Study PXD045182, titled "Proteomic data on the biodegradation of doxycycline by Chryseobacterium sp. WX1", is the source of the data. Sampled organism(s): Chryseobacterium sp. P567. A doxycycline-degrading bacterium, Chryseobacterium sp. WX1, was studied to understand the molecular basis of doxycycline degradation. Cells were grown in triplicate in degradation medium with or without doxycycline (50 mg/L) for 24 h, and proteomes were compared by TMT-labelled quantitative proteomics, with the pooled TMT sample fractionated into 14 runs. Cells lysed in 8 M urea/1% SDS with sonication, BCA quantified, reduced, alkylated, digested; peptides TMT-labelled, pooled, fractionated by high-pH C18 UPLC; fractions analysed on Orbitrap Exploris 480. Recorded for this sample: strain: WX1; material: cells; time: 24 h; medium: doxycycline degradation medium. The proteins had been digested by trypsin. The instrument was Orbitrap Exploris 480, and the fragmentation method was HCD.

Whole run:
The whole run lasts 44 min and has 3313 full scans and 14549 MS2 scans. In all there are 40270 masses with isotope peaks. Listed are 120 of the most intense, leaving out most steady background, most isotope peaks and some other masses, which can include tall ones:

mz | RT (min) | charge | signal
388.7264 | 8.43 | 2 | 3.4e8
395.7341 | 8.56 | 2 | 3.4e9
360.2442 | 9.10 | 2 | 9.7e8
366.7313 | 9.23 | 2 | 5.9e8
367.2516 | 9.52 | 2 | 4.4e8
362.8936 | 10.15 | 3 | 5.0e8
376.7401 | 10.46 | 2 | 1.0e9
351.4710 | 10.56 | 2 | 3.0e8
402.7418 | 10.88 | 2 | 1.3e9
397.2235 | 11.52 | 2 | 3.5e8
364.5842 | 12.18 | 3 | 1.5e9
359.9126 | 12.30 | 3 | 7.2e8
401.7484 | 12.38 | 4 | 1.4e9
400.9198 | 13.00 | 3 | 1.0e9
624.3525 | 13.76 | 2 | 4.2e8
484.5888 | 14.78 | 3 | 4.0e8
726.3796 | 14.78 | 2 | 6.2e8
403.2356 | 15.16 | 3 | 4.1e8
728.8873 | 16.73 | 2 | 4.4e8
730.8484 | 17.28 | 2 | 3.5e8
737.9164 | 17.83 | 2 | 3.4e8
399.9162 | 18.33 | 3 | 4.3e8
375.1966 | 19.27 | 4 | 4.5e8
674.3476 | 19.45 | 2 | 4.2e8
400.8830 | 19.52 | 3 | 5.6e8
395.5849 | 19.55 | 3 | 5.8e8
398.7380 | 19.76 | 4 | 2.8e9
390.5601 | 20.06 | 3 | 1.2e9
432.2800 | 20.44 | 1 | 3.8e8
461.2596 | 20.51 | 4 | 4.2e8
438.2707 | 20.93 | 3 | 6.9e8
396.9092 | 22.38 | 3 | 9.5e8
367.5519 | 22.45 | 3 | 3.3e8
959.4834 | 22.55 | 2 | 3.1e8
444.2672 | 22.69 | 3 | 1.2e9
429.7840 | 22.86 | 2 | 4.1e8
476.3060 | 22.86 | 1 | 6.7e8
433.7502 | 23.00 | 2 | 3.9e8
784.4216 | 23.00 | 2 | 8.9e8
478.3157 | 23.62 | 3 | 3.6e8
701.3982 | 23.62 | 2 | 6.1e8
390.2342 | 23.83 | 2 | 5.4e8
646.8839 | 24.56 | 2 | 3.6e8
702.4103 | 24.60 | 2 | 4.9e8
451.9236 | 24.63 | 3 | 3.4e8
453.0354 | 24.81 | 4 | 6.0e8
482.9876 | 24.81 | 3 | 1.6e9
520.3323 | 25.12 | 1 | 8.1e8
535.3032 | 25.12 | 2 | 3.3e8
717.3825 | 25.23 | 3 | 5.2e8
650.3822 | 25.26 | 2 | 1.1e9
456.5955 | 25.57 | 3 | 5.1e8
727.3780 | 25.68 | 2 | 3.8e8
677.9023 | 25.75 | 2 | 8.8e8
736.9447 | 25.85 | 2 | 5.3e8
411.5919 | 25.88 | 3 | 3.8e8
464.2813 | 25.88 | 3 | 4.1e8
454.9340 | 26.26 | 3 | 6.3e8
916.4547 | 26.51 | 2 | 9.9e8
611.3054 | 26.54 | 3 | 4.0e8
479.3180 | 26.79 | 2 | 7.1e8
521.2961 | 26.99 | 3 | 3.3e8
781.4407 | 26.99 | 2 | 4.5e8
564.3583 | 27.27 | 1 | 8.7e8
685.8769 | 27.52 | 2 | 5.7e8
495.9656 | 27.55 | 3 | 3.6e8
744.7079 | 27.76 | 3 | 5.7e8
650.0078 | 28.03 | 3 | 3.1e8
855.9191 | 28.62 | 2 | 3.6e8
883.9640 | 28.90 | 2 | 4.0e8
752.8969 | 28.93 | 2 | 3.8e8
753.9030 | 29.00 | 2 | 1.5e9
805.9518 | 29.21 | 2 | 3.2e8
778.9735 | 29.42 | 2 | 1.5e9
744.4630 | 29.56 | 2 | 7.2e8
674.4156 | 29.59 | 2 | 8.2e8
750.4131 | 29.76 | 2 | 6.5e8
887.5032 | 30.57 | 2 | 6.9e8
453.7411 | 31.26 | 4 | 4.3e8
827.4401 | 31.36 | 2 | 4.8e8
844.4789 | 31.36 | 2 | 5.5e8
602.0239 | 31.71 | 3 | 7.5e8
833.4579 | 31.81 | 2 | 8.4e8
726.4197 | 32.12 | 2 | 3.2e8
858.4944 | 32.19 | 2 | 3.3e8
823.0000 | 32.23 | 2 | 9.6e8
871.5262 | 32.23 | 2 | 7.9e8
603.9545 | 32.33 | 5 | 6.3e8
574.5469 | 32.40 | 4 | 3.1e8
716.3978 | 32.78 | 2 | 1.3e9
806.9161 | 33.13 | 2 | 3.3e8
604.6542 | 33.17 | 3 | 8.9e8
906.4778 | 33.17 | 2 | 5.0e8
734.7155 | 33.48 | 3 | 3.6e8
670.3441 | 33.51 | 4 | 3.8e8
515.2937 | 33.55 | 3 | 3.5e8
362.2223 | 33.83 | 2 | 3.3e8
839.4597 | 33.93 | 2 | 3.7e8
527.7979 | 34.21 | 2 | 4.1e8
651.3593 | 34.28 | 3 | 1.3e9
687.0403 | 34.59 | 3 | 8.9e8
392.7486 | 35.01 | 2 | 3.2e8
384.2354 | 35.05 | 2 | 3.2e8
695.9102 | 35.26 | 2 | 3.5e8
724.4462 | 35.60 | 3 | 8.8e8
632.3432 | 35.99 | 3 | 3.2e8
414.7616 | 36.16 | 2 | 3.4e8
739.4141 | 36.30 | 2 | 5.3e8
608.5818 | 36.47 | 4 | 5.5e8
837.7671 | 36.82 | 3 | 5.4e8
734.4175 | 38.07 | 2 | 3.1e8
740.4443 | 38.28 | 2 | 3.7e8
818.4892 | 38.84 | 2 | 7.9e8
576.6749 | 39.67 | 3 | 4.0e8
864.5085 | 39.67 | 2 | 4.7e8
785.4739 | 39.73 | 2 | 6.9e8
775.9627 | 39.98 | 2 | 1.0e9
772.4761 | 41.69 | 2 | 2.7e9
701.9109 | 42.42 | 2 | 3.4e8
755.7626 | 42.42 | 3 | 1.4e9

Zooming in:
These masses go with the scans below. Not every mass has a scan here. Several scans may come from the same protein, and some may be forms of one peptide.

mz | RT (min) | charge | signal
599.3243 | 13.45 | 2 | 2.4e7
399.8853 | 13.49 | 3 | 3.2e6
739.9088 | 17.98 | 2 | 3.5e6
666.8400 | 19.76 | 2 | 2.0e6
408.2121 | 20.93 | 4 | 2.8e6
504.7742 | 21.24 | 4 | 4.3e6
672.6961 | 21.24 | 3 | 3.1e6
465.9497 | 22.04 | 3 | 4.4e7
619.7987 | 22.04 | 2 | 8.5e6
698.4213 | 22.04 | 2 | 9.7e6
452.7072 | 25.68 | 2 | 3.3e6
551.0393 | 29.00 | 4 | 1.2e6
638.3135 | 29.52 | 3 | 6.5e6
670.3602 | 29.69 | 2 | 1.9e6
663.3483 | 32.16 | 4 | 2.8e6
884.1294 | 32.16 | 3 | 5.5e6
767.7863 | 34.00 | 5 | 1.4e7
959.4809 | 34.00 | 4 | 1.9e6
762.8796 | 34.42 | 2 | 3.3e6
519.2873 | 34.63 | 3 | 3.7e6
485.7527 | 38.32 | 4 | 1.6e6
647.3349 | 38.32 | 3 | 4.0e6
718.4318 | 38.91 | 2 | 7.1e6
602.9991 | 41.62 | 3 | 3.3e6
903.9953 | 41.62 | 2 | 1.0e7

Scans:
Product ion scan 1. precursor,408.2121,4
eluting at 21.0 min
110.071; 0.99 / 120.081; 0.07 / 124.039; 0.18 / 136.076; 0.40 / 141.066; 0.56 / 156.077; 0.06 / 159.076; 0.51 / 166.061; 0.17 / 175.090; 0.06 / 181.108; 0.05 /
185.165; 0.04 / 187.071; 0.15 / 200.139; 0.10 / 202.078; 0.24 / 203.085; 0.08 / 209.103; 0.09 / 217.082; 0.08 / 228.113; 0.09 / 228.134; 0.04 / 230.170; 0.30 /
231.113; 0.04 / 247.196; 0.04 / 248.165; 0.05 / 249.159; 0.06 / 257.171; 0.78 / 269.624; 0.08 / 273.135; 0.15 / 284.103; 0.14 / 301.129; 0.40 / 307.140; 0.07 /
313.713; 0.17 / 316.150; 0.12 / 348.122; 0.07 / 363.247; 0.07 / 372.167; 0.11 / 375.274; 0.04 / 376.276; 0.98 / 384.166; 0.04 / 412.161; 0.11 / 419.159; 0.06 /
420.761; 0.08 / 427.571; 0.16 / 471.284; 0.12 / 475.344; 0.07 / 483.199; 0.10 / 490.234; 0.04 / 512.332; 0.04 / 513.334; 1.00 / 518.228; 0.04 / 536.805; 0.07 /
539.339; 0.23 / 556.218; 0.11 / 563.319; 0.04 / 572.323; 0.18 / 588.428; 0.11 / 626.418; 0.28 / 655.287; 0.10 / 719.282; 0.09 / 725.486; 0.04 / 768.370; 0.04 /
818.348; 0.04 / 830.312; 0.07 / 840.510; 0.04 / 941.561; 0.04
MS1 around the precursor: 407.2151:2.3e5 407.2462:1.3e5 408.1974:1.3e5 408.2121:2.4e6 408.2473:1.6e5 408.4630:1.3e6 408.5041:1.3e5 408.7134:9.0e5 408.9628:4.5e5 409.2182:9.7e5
What each peak is: y1+ +K(+229.16) (376.276) | y2+ +H (513.334) | y2++ (257.171) | y3+ +I (626.418) | y3++ (313.713) | y4+ +V (725.486) | y4++ (363.247) | y5+ +D (840.510) | y5++ (420.761) | y6+ +T (941.561) | y6++ (471.284) | y7++ +M (536.805) | y8++ +A (572.323) | y9+++ +H (427.571) | b2+ +GE (187.071) | y8-H2O++ (563.319) | a2+ (159.076) | int. AM-CO (175.090) | int. HA-CO (181.108) | int. AM (203.085) | int. HA (209.103) | int. TD (217.082) | int. YH-CO (273.135) | int. YH (301.129) | int. TDV (316.150) | int. MTD (348.122) | int. YHA (372.167) | int. AMTD (419.159) | immonium H (110.071) | immonium Y (136.076) | tag ion (230.170)
Interpretation: GEYHAMTDVIHK(+229.16)
P(correct): 0.99
Source protein: Bifunctional aconitate hydratase 2/2-methylisocitrate dehydratase (EU348_13130, A0A411DP37, Chryseobacterium indologenes)

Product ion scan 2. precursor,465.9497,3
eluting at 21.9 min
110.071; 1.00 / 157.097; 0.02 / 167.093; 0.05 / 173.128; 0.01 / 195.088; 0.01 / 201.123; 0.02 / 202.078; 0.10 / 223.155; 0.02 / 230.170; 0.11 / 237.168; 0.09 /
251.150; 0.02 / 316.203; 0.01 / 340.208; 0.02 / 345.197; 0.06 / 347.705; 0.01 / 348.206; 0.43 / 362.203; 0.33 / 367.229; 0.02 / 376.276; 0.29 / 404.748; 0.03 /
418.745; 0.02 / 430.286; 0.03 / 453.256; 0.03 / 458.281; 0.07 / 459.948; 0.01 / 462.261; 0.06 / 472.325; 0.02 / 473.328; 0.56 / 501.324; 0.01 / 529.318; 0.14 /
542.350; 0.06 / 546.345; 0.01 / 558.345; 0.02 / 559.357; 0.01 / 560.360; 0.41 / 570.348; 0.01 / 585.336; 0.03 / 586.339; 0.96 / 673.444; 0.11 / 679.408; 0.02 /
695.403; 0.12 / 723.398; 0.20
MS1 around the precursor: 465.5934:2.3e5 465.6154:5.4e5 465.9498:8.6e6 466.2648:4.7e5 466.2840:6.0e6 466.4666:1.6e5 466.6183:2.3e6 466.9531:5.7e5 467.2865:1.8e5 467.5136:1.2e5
What each peak is: y1+ +K(+229.16) (376.276) | y2+ +P (473.328) | y2++ (237.168) | y3+ +S (560.360) | y4+ +I (673.444) | b1+ +(+229.16)-D (345.197) | b2+ +L (458.281) | b3+ +A (529.318) | b4+ +G (586.339) | b5+ +H (723.398) | b5++ (362.203) | b6++ +I (418.745) | b7++ +S (462.261) | y3-H2O+ (542.350) | b7-H2O++ (453.256) | a2+ (430.286) | a3+ (501.324) | a4+ (558.345) | a5+ (695.403) | precursor-H2O+++ (459.948) | int. GH-CO (167.093) | int. IS-CO (173.128) | int. GH (195.088) | int. IS (201.123) | int. HI-CO (223.155) | int. HI (251.150) | immonium H (110.071) | tag ion (230.170)
Interpretation: (+229.16)-DLAGHISPK(+229.16)
P(correct): 0.99
Source protein: Methylmalonyl-CoA mutase (EU348_02570, A0A411DI95, Chryseobacterium indologenes)

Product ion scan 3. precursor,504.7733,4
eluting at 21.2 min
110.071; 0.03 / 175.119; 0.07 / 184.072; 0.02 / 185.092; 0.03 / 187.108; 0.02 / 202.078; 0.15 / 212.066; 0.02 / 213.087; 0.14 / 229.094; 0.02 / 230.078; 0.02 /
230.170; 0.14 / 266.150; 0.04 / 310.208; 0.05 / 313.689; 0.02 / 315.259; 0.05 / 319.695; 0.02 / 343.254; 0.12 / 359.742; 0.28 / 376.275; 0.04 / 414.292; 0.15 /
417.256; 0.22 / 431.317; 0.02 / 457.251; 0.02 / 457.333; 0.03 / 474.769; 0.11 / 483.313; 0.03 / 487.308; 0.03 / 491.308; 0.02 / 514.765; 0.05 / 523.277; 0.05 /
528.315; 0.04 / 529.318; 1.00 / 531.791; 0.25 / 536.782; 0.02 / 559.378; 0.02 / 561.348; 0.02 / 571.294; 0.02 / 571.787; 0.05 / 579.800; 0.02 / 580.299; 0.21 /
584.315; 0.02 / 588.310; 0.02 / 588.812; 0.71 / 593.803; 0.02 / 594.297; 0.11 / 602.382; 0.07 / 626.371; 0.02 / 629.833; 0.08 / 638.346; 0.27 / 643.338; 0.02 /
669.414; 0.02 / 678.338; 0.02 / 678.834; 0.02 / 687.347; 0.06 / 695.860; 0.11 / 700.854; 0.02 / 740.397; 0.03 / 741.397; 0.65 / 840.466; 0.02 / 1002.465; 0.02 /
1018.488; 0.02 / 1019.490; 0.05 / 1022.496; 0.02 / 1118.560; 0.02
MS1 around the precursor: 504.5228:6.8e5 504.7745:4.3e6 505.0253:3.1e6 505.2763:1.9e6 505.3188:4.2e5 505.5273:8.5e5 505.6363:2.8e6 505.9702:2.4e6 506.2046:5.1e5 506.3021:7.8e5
What each peak is: y1+ +R (175.119) | y3++ +SK(+229.16) (310.208) | y4++ +V (359.742) | y5++ +D (417.256) | y6++ +D (474.769) | y7++ +N (531.791) | y8++ +N (588.812) | y9++ +V (638.346) | y10++ +D (695.860) | b1+ +(+229.16)-I (343.254) | b2+ +A (414.292) | b3+ +D (529.318) | b4+ +P (626.371) | b5+ +D (741.397) | b6+ +V (840.466) | y3-NH3+ (602.382) | y7-NH3++ (523.277) | y8-NH3++ (580.299) | y9-NH3++ (629.833) | y10-NH3++ (687.347) | a1+ (315.259) | int. DP-CO (185.092) | int. VS (187.108) | int. DP (213.087) | int. NN (229.094) | int. ND (230.078) | tag ion (230.170)
Interpretation: (+229.16)-IADPDVNNDDVSK(+229.16)R
P(correct): 0.99
Source protein: Bifunctional aconitate hydratase 2/2-methylisocitrate dehydratase (EU348_13130, A0A411DP37, Chryseobacterium indologenes)

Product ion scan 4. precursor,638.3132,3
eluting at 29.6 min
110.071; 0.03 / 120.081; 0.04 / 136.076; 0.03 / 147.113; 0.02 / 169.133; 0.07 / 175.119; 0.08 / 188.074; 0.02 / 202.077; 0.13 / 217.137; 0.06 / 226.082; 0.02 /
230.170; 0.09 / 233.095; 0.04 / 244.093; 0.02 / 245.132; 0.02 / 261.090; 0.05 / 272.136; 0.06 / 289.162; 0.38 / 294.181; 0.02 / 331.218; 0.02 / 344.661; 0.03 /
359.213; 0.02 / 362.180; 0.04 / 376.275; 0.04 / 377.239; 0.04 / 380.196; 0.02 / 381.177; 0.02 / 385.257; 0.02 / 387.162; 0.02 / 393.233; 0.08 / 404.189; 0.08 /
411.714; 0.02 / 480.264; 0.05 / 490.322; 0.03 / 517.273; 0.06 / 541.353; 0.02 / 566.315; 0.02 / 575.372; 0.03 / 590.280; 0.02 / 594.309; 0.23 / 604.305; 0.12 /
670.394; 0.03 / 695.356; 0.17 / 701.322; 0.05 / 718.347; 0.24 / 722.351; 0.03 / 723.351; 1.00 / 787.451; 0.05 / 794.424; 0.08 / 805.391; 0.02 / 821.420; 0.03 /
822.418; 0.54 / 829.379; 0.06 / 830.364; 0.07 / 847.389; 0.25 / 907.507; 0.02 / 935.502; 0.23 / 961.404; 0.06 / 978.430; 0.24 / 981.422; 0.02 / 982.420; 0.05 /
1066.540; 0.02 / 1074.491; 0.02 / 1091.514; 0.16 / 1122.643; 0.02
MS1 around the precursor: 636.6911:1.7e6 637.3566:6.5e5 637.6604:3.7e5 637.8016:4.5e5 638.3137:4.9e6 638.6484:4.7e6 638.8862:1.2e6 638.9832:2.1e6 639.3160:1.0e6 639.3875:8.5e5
What each peak is: y1+ +R (175.119) | y2+ +N (289.162) | y3+ +D (404.189) | y4+ +L (517.273) | y5+ +S (604.305) | y6+ +N (718.347) | y7+ +E (847.389) | y8+ +M (978.430) | y9+ +L (1091.514) | b1+ +(+229.16)-Y (393.233) | b2+ +S (480.264) | b3+ +N (594.309) | b4+ +E (723.351) | b5+ +V (822.418) | b6+ +L (935.502) | b7+ +M (1066.540) | y2-NH3+ (272.136) | y3-NH3+ (387.162) | y6-NH3+ (701.322) | y7-H2O+ (829.379) | y7-NH3+ (830.364) | y8-NH3+ (961.404) | y9-NH3+ (1074.491) | b5-NH3+ (805.391) | a3+ (566.315) | a4+ (695.356) | a5+ (794.424) | a6+ (907.507) | int. LM-CO (217.137) | int. NE-H2O (226.082) | int. ME-CO (233.095) | int. NE (244.093) | int. LM (245.132) | int. ME (261.090) | immonium Y (136.076) | tag ion (230.170)
Interpretation: (+229.16)-YSNEVLMENSLDNR
P(correct): 0.99
Source protein: ABC transporter permease (EG352_19070, A0AAD1DWY5, Chryseobacterium indologenes)

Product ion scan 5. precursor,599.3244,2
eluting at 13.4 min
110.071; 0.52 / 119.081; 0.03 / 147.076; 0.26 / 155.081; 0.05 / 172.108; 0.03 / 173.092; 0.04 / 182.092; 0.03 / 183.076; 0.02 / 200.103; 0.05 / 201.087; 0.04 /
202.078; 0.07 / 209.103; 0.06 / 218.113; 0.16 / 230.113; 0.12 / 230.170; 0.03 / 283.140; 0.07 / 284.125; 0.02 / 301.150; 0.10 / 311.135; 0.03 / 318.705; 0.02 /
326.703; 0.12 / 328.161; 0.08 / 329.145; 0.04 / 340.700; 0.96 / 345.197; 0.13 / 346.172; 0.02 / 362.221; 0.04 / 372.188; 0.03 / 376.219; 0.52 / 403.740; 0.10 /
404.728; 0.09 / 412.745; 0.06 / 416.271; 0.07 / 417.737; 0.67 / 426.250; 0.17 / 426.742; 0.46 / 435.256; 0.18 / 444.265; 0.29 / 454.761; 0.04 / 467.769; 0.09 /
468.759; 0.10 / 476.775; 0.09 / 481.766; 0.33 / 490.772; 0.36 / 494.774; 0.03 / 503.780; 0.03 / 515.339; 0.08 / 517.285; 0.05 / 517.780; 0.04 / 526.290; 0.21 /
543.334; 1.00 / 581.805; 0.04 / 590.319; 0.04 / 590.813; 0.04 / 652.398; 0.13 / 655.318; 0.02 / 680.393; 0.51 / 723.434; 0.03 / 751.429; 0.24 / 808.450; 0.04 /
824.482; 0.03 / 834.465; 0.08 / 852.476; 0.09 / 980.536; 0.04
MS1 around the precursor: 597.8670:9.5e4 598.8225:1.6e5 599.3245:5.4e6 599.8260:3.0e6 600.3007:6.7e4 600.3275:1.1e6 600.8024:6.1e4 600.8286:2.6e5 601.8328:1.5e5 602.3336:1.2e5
What each peak is: y1+ +Q (147.076) | y2+ +A (218.113) | y3+ +Q (346.172) | y6+ +HAT (655.318) | y6++ (328.161) | b1+ +(+229.16)-D (345.197) | b2+ +V (444.265) | b3+ +V (543.334) | b4+ +H (680.393) | b4++ (340.700) | b5+ +A (751.429) | b5++ (376.219) | b6+ +T (852.476) | b6++ (426.742) | b7+ +Q (980.536) | b7++ (490.772) | b8++ +A (526.290) | y2-H2O+ (200.103) | y2-NH3+ (201.087) | y3-NH3+ (329.145) | b2-H2O+ (426.250) | b6-H2O+ (834.465) | b6-H2O++ (417.737) | b7-H2O++ (481.766) | b8-H2O++ (517.285) | b8-NH3++ (517.780) | a2+ (416.271) | a3+ (515.339) | a4+ (652.398) | a5+ (723.434) | a6+ (824.482) | precursor-H2O++ (590.319) | precursor-NH3++ (590.813) | int. AT-H2O (155.081) | int. AT (173.092) | int. HA (209.103) | int. TQ (230.113) | int. ATQ-H2O (283.140) | int. ATQ (301.150) | int. ATQA (372.188) | immonium H (110.071) | tag ion (230.170)
Interpretation: (+229.16)-DVVHATQAQ
P(correct): 0.99
Source protein: Bifunctional aconitate hydratase 2/2-methylisocitrate dehydratase (EU348_13130, A0A411DP37, Chryseobacterium indologenes)

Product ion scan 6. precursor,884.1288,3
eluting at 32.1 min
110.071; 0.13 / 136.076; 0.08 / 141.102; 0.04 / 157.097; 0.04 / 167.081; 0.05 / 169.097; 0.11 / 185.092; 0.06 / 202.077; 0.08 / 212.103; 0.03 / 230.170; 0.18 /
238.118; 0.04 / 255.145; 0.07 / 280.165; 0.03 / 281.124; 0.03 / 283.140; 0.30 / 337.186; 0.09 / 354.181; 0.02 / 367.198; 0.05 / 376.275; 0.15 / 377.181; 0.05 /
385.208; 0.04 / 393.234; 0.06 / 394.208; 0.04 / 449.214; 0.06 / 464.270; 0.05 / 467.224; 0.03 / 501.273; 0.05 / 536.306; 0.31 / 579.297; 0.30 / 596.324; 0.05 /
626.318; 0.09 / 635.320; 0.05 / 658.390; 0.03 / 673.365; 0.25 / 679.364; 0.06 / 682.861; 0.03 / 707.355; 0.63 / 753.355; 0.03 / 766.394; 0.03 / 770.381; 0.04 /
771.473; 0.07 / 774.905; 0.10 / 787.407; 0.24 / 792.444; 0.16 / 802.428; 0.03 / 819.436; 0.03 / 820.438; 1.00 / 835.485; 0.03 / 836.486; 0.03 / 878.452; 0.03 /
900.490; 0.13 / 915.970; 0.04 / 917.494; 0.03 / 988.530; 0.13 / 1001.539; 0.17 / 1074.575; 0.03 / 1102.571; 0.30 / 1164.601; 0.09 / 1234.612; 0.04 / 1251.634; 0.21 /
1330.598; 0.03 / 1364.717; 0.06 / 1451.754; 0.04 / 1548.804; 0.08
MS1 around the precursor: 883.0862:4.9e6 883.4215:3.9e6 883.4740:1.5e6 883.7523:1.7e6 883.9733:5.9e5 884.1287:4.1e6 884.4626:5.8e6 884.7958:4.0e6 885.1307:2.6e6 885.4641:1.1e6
What each peak is: y1+ +K(+229.16) (376.275) | y2+ +C(+57.02) (536.306) | y3+ +H (673.365) | y3++ (337.186) | y4+ +N (787.407) | y4++ (394.208) | y5+ +L (900.490) | y6+ +T (1001.539) | y6++ (501.273) | y7+ +Y (1164.601) | y8+ +S (1251.634) | y8++ (626.318) | y9+ +I (1364.717) | y9++ (682.861) | y10+ +S (1451.754) | y11+ +P (1548.804) | y11++ (774.905) | y14++ +PAN (915.970) | b1+ +(+229.16)-Y (393.234) | b2+ +A (464.270) | b3+ +D (579.297) | b4+ +Q (707.355) | b5+ +I (820.438) | b6+ +P (917.494) | b7+ +A (988.530) | b8+ +N (1102.571) | y4-NH3+ (770.381) | y8-NH3+ (1234.612) | y11-NH3++ (766.394) | b5-H2O+ (802.428) | a4+ (679.364) | a5+ (792.444) | a8+ (1074.575) | precursor-NH3+++ (878.452) | int. PA-CO (141.102) | int. PS-CO (157.097) | int. PS-H2O (167.081) | int. PA (169.097) | int. PS (185.092) | int. NP (212.103) | int. PAN (283.140) | int. PSIS (385.208) | int. PANPS (467.224) | immonium H (110.071) | immonium Y (136.076) | tag ion (230.170)
Interpretation: (+229.16)-YADQIPANPSISYTLNHC(+57.02)K(+229.16)
P(correct): 0.99
Source protein: Diphosphomevalonate decarboxylase (EU348_03690, A0A411DIY6, Chryseobacterium indologenes)

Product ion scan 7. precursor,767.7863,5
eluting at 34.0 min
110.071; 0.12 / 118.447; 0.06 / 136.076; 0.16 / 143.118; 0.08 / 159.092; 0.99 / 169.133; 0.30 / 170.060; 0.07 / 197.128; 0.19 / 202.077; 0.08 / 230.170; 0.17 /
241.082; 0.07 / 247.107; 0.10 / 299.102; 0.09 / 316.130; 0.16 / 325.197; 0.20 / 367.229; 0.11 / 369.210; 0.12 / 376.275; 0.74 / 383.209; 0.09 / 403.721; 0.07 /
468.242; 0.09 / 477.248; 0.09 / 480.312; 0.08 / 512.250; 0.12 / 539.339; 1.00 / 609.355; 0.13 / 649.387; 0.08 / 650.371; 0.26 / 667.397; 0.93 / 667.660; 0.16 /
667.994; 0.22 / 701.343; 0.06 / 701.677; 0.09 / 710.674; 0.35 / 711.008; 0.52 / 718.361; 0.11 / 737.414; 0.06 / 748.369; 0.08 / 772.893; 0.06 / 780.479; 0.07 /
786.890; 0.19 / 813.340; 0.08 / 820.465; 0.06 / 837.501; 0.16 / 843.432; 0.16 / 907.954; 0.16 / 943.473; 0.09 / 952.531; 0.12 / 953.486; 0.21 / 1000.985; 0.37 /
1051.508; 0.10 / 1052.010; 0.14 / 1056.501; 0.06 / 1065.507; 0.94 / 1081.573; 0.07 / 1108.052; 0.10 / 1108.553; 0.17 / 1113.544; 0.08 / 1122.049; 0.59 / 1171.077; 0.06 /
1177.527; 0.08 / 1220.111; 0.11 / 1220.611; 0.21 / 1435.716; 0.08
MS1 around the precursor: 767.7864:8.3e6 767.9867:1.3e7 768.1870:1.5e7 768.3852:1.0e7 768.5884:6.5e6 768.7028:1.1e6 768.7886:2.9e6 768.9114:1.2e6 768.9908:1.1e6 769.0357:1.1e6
What each peak is: y1+ +K(+229.16) (376.275) | y2+ +Y (539.339) | y3+ +Q (667.397) | y4+ +I (780.479) | y5+ +G (837.501) | y6+ +D (952.531) | y7+ +E (1081.573) | b1+ +(+229.16)-H (367.229) | b2+ +L (480.312) | b3+ +E (609.355) | b4+ +Q (737.414) | b4++ (369.210) | b6+ +SE (953.486) | b6++ (477.248) | b10+ (1435.716) | b10++ (718.361) | b11++ +H (786.890) | b12++ +I (843.432) | b13++ +E (907.954) | b14++ +A (943.473) | b15++ +D (1000.985) | b15+++ (667.660) | b16++ +E (1065.507) | b16+++ (710.674) | b17++ +I (1122.049) | b17+++ (748.369) | b19++ +PV (1220.111) | y3-H2O+ (649.387) | y3-NH3+ (650.371) | b5-H2O++ (403.721) | b6-H2O++ (468.242) | b16-H2O++ (1056.501) | b17-NH3++ (1113.544) | int. PV-CO (169.133) | int. PV (197.128) | int. WE (316.130) | int. PVW (383.209) | int. PVWE (512.250) | immonium H (110.071) | immonium Y (136.076) | immonium W (159.092) | tag ion (230.170) | b15+++ iso1 (667.994) | b16+++ iso1 (711.008) | b19++ iso1 (1220.611)
Interpretation: (+229.16)-HLEQSEPTFHHIEADEIPVWEEDGIQYK(+229.16)
P(correct): 0.99
Source protein: a variant or close relative of Pirin family protein (EG352_20040, A0AAD1DWT9, Chryseobacterium indologenes)

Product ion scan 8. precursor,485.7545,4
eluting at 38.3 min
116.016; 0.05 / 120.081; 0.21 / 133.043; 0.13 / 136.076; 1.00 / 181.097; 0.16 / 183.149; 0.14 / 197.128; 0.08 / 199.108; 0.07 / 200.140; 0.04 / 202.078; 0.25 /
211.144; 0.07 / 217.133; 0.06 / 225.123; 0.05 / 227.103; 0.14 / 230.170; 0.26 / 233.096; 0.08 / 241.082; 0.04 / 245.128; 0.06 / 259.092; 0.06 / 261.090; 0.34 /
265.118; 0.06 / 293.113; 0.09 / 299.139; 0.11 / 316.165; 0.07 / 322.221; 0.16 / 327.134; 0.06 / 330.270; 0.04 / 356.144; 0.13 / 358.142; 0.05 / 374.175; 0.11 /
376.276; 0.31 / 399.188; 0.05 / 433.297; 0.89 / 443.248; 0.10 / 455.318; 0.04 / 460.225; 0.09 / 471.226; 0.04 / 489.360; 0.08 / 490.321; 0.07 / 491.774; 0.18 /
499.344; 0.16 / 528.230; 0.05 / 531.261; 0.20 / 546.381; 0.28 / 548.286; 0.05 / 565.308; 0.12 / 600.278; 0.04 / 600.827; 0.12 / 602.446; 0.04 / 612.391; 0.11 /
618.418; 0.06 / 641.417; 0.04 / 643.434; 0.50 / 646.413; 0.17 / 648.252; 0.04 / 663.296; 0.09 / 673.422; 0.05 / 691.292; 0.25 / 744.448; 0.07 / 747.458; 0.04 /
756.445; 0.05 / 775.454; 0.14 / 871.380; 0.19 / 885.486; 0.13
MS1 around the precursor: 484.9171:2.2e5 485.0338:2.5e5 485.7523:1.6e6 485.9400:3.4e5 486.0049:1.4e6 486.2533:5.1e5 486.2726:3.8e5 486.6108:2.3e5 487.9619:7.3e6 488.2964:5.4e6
What each peak is: y1+ +K(+229.16) (376.276) | y2+ +G (433.297) | y3+ +I (546.381) | y4+ +P (643.434) | y4++ (322.221) | b2+ +ME (261.090) | b3+ +I (374.175) | b4+ +P (471.226) | a2+ (233.096) | int. IP-CO (183.149) | int. PE-CO (199.108) | int. IP (211.144) | int. PE (227.103) | int. EE-H2O (241.082) | int. EE (259.092) | int. EY-CO (265.118) | int. EY (293.113) | int. YY-CO (299.139) | int. YY (327.134) | int. PEE (356.144) | int. PEEEY (648.252) | immonium Y (136.076) | tag ion (230.170)
Interpretation: MEIPEEEYYLPIGK(+229.16)
P(correct): 0.99
Source protein: Pyruvate dehydrogenase complex E1 component subunit beta (EG352_10805, A0AAD0YWH7, Chryseobacterium indologenes)

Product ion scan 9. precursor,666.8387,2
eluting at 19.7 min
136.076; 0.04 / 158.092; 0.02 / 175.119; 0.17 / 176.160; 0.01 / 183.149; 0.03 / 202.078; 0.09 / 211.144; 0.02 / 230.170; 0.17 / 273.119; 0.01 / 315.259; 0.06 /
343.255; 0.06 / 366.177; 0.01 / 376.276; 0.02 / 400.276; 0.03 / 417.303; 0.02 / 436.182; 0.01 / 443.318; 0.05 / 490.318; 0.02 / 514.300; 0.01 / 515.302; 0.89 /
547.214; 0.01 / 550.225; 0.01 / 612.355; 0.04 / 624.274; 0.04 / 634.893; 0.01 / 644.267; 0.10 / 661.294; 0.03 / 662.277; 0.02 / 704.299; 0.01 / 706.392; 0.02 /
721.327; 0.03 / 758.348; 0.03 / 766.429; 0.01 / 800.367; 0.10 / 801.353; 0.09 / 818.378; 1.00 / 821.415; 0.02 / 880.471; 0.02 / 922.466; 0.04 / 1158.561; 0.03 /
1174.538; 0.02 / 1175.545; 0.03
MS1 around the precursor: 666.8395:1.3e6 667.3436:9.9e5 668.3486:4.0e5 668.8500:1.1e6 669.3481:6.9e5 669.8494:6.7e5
What each peak is: y1+ +R (175.119) | y5+ (624.274) | y6+ +P (721.327) | y7+ +P (818.378) | b1+ +(+229.16)-I (343.255) | b2+ +G (400.276) | b3+ +D (515.302) | b4+ +P (612.355) | b6+ +PG (766.429) | b7+ +N (880.471) | b9+ +YD (1158.561) | y1-NH3+ (158.092) | y2-NH3+ (273.119) | y3-NH3+ (436.182) | y4-NH3+ (550.225) | y6-NH3+ (704.299) | y7-H2O+ (800.367) | y7-NH3+ (801.353) | a1+ (315.259) | int. PPGN (366.177) | int. PGNYD (547.214) | int. PPGNYD (644.267) | immonium Y (136.076) | tag ion (230.170)
Interpretation: (+229.16)-IGDPPGNYDR
P(correct): 0.99
Source protein: Dyp-type peroxidase (EU348_13555, A0A411DP59, Chryseobacterium indologenes)

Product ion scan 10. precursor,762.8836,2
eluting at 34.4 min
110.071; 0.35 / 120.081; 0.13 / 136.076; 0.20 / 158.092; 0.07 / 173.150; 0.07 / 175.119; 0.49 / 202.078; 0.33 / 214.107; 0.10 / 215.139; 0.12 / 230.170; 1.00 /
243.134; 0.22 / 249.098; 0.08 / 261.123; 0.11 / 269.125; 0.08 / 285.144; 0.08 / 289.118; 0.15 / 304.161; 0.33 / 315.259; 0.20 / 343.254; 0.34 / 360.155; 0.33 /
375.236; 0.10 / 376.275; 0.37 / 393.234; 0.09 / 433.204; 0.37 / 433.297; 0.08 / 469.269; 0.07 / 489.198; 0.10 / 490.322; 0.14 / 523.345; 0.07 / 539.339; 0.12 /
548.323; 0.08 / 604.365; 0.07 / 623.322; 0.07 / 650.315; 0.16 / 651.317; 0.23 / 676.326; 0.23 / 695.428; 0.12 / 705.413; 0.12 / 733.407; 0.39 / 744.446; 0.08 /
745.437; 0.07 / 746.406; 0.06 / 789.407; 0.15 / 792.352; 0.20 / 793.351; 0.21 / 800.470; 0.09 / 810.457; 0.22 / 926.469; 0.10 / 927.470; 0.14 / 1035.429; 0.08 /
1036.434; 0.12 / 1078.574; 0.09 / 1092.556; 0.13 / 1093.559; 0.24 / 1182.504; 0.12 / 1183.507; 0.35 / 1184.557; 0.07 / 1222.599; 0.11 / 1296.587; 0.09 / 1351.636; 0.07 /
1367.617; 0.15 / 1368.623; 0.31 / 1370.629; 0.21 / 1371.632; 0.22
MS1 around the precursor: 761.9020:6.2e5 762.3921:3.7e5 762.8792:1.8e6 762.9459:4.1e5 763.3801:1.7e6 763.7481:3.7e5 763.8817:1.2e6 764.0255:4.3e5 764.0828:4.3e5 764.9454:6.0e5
What each peak is: y1+ +R (175.119) | y2+ +E (304.161) | y3+ +E (433.204) | y6+ +PFD (792.352) | y9+ +GGE (1035.429) | y10+ +F (1182.504) | b1+ +(+229.16)-L (343.254) | b2+ +F (490.322) | b4+ +GG (604.365) | b5+ +E (733.407) | b8+ +PFD (1092.556) | y1-NH3+ (158.092) | a1+ (315.259) | a5+ (705.413) | int. PFD (360.155) | int. EPFD (489.198) | immonium F (120.081) | tag ion (230.170)
Interpretation: (+229.16)-LFGGEPFDEER
P(correct): 0.99
Source protein: Pirin family protein (EG352_20040, A0AAD1DWT9, Chryseobacterium indologenes)

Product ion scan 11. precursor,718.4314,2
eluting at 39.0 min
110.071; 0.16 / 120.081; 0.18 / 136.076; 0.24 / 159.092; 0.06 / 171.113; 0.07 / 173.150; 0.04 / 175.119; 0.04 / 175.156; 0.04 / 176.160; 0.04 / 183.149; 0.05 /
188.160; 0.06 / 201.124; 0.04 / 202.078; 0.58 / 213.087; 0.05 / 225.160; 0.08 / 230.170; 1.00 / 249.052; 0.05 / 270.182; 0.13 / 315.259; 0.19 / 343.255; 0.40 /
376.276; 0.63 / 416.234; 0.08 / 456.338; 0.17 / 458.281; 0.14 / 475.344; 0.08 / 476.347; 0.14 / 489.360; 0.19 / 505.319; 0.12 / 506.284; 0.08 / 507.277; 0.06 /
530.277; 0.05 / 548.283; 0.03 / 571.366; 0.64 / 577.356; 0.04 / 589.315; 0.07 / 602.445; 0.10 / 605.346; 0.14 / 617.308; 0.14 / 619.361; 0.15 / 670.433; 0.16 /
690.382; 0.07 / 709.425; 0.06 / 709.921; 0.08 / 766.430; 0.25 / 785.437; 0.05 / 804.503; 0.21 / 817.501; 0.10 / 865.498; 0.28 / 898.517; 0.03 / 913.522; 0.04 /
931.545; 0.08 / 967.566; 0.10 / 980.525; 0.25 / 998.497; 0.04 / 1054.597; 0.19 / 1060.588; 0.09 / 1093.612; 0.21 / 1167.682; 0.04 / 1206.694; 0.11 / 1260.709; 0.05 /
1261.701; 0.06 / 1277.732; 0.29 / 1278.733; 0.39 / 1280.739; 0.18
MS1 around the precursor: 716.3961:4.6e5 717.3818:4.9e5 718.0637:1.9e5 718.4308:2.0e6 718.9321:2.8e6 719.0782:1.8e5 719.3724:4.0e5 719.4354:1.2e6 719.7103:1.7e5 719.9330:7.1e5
What each peak is: y1+ +K(+229.16) (376.276) | y2+ +E (505.319) | y3+ +N (619.361) | y4+ +F (766.430) | y5+ +V (865.498) | y6+ +D (980.525) | y7+ +I (1093.612) | b1+ +(+229.16)-L (343.255) | b2+ +I (456.338) | b3+ +D (571.366) | b4+ +V (670.433) | b5+ +F (817.501) | b6+ +N (931.545) | b7+ +E (1060.588) | a1+ (315.259) | precursor-H2O++ (709.425) | precursor-NH3++ (709.921) | immonium F (120.081) | tag ion (230.170)
Interpretation: (+229.16)-LIDVFNEK(+229.16)
P(correct): 0.99
Source protein: Methylmalonyl-CoA mutase (EU348_02570, A0A411DI95, Chryseobacterium indologenes)

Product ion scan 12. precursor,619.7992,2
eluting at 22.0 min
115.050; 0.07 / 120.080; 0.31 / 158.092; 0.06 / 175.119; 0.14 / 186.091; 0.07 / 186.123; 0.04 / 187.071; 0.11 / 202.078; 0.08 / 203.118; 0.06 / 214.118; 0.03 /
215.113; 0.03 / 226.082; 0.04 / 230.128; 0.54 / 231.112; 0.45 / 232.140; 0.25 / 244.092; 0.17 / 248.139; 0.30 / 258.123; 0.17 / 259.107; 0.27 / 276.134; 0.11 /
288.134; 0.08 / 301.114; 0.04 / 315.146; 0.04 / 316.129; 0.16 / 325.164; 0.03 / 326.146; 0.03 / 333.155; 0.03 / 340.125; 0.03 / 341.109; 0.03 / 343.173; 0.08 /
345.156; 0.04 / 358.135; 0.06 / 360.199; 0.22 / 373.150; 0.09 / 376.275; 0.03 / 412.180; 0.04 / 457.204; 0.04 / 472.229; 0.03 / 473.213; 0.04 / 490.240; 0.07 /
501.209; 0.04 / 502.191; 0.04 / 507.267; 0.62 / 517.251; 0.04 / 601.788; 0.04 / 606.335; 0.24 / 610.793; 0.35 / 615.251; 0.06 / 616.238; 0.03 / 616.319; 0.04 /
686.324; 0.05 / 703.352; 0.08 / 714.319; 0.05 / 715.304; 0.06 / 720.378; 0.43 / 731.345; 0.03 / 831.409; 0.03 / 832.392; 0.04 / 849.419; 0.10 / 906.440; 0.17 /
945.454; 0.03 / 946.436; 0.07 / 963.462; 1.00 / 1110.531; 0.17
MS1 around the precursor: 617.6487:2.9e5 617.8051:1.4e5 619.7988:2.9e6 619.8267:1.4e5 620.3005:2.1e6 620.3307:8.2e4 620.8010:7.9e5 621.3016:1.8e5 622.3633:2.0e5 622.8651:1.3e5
What each peak is: y1+ +R (175.119) | y2+ +G (232.140) | y3+ +Q (360.199) | y4+ +F (507.267) | y5+ +V (606.335) | y6+ +N (720.378) | y7+ +E (849.419) | y8+ +G (906.440) | y9+ +G (963.462) | y10+ +F (1110.531) | b2+ +QF (276.134) | b3+ +G (333.155) | y1-NH3+ (158.092) | y2-NH3+ (215.113) | y3-NH3+ (343.173) | y4-NH3+ (490.240) | y6-NH3+ (703.352) | y7-H2O+ (831.409) | y7-NH3+ (832.392) | y9-H2O+ (945.454) | y9-NH3+ (946.436) | b2-H2O+ (258.123) | b2-NH3+ (259.107) | b3-H2O+ (315.146) | b3-NH3+ (316.129) | b4-NH3+ (373.150) | b5-H2O+ (501.209) | b5-NH3+ (502.191) | b6-H2O+ (615.251) | b6-NH3+ (616.238) | b7-H2O+ (714.319) | b7-NH3+ (715.304) | a2+ (248.139) | precursor-H2O++ (610.793) | int. GG (115.050) | int. NV-CO (186.123) | int. GE (187.071) | int. NV (214.118) | int. EN-H2O (226.082) | int. EN (244.092) | int. GEN (301.114) | int. GGEN (358.135) | immonium F (120.080)
Interpretation: QFGGENVFQGR
P(correct): 0.99
Source protein: Bifunctional aconitate hydratase 2/2-methylisocitrate dehydratase (EU348_13130, A0A411DP37, Chryseobacterium indologenes)

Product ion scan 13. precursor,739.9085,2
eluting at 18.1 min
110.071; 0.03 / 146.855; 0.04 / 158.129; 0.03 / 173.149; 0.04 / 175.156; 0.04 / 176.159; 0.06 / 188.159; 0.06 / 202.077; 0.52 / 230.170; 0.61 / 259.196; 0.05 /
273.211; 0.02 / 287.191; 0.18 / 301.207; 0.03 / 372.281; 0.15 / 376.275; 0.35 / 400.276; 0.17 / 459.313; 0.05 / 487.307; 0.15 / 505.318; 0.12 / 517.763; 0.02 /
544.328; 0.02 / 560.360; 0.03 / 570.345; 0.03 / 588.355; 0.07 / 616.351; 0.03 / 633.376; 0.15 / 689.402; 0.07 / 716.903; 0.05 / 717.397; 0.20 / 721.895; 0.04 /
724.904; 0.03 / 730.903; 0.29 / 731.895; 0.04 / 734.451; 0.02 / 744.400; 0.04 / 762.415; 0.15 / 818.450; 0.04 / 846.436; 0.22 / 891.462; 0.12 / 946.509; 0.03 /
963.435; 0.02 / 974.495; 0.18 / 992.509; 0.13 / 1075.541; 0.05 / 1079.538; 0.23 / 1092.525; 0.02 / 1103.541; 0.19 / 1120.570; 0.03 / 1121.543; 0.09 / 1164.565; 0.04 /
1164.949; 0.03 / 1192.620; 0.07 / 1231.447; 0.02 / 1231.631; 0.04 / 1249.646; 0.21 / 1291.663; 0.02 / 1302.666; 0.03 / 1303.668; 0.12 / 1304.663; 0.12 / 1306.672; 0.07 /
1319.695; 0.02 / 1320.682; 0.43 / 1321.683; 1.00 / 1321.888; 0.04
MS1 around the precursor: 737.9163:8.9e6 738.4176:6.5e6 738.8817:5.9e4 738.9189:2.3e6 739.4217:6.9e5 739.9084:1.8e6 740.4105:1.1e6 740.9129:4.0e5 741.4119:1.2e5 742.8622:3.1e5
What each peak is: y1+ +K(+229.16) (376.275) | y2+ +E (505.318) | y3+ +Q (633.376) | y4+ +E (762.415) | y5+ +E (891.462) | y6+ +T (992.509) | y7+ +S (1079.538) | y8+ +L (1192.620) | b1+ +(+229.16)-G (287.191) | b2+ +L (400.276) | b3+ +S (487.307) | b4+ +T (588.355) | b5+ +E (717.397) | b6+ +E (846.436) | b7+ +Q (974.495) | b8+ +E (1103.541) | y3-NH3+ (616.351) | b4-H2O+ (570.345) | a1+ (259.196) | a2+ (372.281) | a3+ (459.313) | a4+ (560.360) | a5+ (689.402) | a6+ (818.450) | a7+ (946.509) | a8+ (1075.541) | precursor-H2O++ (730.903) | tag ion (230.170)
Interpretation: (+229.16)-GLSTEEQEK(+229.16)
P(correct): 0.99
Source protein: Dyp-type peroxidase (EU348_13555, A0A411DP59, Chryseobacterium indologenes)

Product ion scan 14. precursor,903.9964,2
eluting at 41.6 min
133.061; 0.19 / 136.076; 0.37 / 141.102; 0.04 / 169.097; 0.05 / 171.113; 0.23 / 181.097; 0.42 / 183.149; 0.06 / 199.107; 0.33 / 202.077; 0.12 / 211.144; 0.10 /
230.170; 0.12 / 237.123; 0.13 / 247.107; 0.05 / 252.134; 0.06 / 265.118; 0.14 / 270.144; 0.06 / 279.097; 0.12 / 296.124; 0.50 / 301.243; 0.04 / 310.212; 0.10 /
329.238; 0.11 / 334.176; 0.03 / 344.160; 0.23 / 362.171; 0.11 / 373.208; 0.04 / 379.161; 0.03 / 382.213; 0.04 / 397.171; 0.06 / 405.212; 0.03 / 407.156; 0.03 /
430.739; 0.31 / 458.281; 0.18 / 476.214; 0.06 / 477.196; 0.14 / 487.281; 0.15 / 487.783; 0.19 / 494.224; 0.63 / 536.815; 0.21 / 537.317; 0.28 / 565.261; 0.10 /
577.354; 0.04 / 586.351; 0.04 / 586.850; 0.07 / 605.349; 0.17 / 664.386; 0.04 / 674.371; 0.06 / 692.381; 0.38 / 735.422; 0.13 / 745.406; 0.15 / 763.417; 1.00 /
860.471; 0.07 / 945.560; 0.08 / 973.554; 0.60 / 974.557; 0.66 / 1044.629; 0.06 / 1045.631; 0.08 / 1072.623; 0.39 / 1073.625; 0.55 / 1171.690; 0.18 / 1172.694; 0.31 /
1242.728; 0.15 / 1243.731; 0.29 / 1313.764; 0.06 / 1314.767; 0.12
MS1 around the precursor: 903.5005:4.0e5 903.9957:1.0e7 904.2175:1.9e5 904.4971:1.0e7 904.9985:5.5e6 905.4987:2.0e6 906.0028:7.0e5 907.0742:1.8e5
What each peak is: y1+ +N (133.061) | y2+ +Y (296.124) | y3+ +T (397.171) | y4+ +P (494.224) | y5+ +A (565.261) | b1+ +(+229.16)-V (329.238) | b2+ +E (458.281) | b3+ +F (605.349) | b4+ +S (692.381) | b5+ +A (763.417) | b6+ +P (860.471) | b7+ +L (973.554) | b8+ +V (1072.623) | b9+ +V (1171.690) | b10+ +A (1242.728) | b11+ +A (1313.764) | y2-NH3+ (279.097) | y3-H2O+ (379.161) | y4-H2O+ (476.214) | y4-NH3+ (477.196) | b4-H2O+ (674.371) | b5-H2O+ (745.406) | a1+ (301.243) | a3+ (577.354) | a4+ (664.386) | a5+ (735.422) | a7+ (945.560) | a8+ (1044.629) | int. AP-CO (141.102) | int. AP (169.097) | int. VA (171.113) | int. PT-H2O (181.097) | int. PL-CO (183.149) | int. PT (199.107) | int. PL (211.144) | int. TY-CO (237.123) | int. TY-H2O (247.107) | int. APT-H2O (252.134) | int. TY (265.118) | int. APT (270.144) | int. PLV (310.212) | int. PTY-H2O (344.160) | int. PTY (362.171) | immonium Y (136.076) | tag ion (230.170) | b7+ iso1 (974.557)
Interpretation: (+229.16)-VEFSAPLVVAAPTYN
P(correct): 0.99
Source protein: a variant or close relative of Bifunctional aconitate hydratase 2/2-methylisocitrate dehydratase (EU348_13130, A0A411DP37, Chryseobacterium indologenes)

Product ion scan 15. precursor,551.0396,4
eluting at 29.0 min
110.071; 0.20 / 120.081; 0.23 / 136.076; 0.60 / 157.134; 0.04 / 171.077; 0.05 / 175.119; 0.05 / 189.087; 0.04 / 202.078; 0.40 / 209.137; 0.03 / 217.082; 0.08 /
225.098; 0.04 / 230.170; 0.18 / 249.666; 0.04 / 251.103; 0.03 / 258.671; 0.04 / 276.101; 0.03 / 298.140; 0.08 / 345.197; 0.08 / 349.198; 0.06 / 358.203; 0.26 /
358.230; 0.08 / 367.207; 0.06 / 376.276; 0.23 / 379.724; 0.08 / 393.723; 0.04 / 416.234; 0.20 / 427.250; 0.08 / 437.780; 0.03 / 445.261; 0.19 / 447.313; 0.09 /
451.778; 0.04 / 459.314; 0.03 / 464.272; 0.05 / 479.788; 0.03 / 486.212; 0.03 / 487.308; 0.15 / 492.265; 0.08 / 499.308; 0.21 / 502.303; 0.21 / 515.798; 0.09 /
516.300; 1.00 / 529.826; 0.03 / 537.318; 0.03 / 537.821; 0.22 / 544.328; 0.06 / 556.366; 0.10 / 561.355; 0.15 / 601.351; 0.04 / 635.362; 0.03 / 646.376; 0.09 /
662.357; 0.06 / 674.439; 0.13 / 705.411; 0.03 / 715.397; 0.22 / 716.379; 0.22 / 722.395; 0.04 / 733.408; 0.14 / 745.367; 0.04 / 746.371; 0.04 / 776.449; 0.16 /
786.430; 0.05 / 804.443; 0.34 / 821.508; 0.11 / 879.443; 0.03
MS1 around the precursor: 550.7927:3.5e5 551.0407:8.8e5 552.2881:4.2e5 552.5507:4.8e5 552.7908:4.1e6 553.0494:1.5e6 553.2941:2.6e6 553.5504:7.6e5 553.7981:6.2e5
What each peak is: y1+ +K(+229.16) (376.276) | y2+ +A (447.313) | y3+ +N (561.355) | y4+ +I (674.439) | y5+ +F (821.508) | y6++ +H (479.788) | b1+ +(+229.16)-Q (358.230) | b2+ +S (445.261) | b3+ +V (544.328) | b4+ +G (601.351) | b5+ +D (716.379) | b6+ +Y (879.443) | b2-H2O+ (427.250) | int. NSHF (486.212) | immonium H (110.071) | immonium F (120.081) | immonium Y (136.076) | tag ion (230.170)
Interpretation: (+229.16)-QSVGDYYNSHFINAK(+229.16)
P(correct): 0.99
Source protein: DUF255 domain-containing protein (EU348_03420, A0A411DIR9, Chryseobacterium indologenes)

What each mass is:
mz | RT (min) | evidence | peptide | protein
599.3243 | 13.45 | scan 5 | (+229.16)-DVVHATQAQ | Bifunctional aconitate hydratase 2/2-methylisocitrate dehydratase (A0A411DP37)
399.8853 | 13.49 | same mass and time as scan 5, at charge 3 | (+229.16)-DVVHATQAQ | Bifunctional aconitate hydratase 2/2-methylisocitrate dehydratase (A0A411DP37)
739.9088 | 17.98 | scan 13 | (+229.16)-GLSTEEQEK(+229.16) | Dyp-type peroxidase (A0A411DP59)
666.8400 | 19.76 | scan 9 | (+229.16)-IGDPPGNYDR | Dyp-type peroxidase (A0A411DP59)
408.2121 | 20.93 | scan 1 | GEYHAMTDVIHK(+229.16) | Bifunctional aconitate hydratase 2/2-methylisocitrate dehydratase (A0A411DP37)
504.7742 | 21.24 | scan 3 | (+229.16)-IADPDVNNDDVSK(+229.16)R | Bifunctional aconitate hydratase 2/2-methylisocitrate dehydratase (A0A411DP37)
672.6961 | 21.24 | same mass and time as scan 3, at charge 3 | (+229.16)-IADPDVNNDDVSK(+229.16)R | Bifunctional aconitate hydratase 2/2-methylisocitrate dehydratase (A0A411DP37)
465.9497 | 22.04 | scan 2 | (+229.16)-DLAGHISPK(+229.16) | Methylmalonyl-CoA mutase (A0A411DI95)
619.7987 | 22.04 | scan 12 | QFGGENVFQGR | Bifunctional aconitate hydratase 2/2-methylisocitrate dehydratase (A0A411DP37)
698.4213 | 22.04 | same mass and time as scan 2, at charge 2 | (+229.16)-DLAGHISPK(+229.16) | Methylmalonyl-CoA mutase (A0A411DI95)
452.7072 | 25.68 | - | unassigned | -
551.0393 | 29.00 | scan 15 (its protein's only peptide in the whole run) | (+229.16)-QSVGDYYNSHFINAK(+229.16) | DUF255 domain-containing protein (A0A411DIR9) (rests on one peptide)
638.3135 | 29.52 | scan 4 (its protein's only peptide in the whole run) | (+229.16)-YSNEVLMENSLDNR | ABC transporter permease (A0AAD1DWY5) (rests on one peptide)
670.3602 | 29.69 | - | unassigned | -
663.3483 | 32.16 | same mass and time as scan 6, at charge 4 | (+229.16)-YADQIPANPSISYTLNHC(+57.02)K(+229.16) | Diphosphomevalonate decarboxylase (A0A411DIY6)
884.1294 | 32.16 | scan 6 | (+229.16)-YADQIPANPSISYTLNHC(+57.02)K(+229.16) | Diphosphomevalonate decarboxylase (A0A411DIY6)
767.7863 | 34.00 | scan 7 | (+229.16)-HLEQSEPTFHHIEADEIPVWEEDGIQYK(+229.16) | a variant or close relative of Pirin family protein (A0AAD1DWT9)
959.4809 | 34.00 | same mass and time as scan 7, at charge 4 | (+229.16)-HLEQSEPTFHHIEADEIPVWEEDGIQYK(+229.16) | a variant or close relative of Pirin family protein (A0AAD1DWT9)
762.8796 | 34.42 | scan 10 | (+229.16)-LFGGEPFDEER | Pirin family protein (A0AAD1DWT9)
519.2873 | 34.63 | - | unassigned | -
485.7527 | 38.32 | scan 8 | MEIPEEEYYLPIGK(+229.16) | Pyruvate dehydrogenase complex E1 component subunit beta (A0AAD0YWH7)
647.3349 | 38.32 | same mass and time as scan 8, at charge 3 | MEIPEEEYYLPIGK(+229.16) | Pyruvate dehydrogenase complex E1 component subunit beta (A0AAD0YWH7)
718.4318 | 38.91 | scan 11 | (+229.16)-LIDVFNEK(+229.16) | Methylmalonyl-CoA mutase (A0A411DI95)
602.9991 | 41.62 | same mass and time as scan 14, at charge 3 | (+229.16)-VEFSAPLVVAAPTYN | a variant or close relative of Bifunctional aconitate hydratase 2/2-methylisocitrate dehydratase (A0A411DP37)
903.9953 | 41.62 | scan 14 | (+229.16)-VEFSAPLVVAAPTYN | a variant or close relative of Bifunctional aconitate hydratase 2/2-methylisocitrate dehydratase (A0A411DP37)

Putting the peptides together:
- Scans 1, 3, 5, 12 and 14: 5 peptides of Bifunctional aconitate hydratase 2/2-methylisocitrate dehydratase (EU348_13130, A0A411DP37, Chryseobacterium indologenes) or of its close relatives.
- Scans 2 and 11: 2 peptides of Methylmalonyl-CoA mutase (EU348_02570, A0A411DI95, Chryseobacterium indologenes). These scans cover residues 95-103 and 111-118 of its 387 residues.
- Scans 7 and 10: 2 peptides of Pirin family protein (EG352_20040, A0AAD1DWT9, Chryseobacterium indologenes) or of its close relatives.
- Scans 9 and 13: 2 peptides of Dyp-type peroxidase (EU348_13555, A0A411DP59, Chryseobacterium indologenes). These scans cover residues 193-201 and 277-286 of its 312 residues.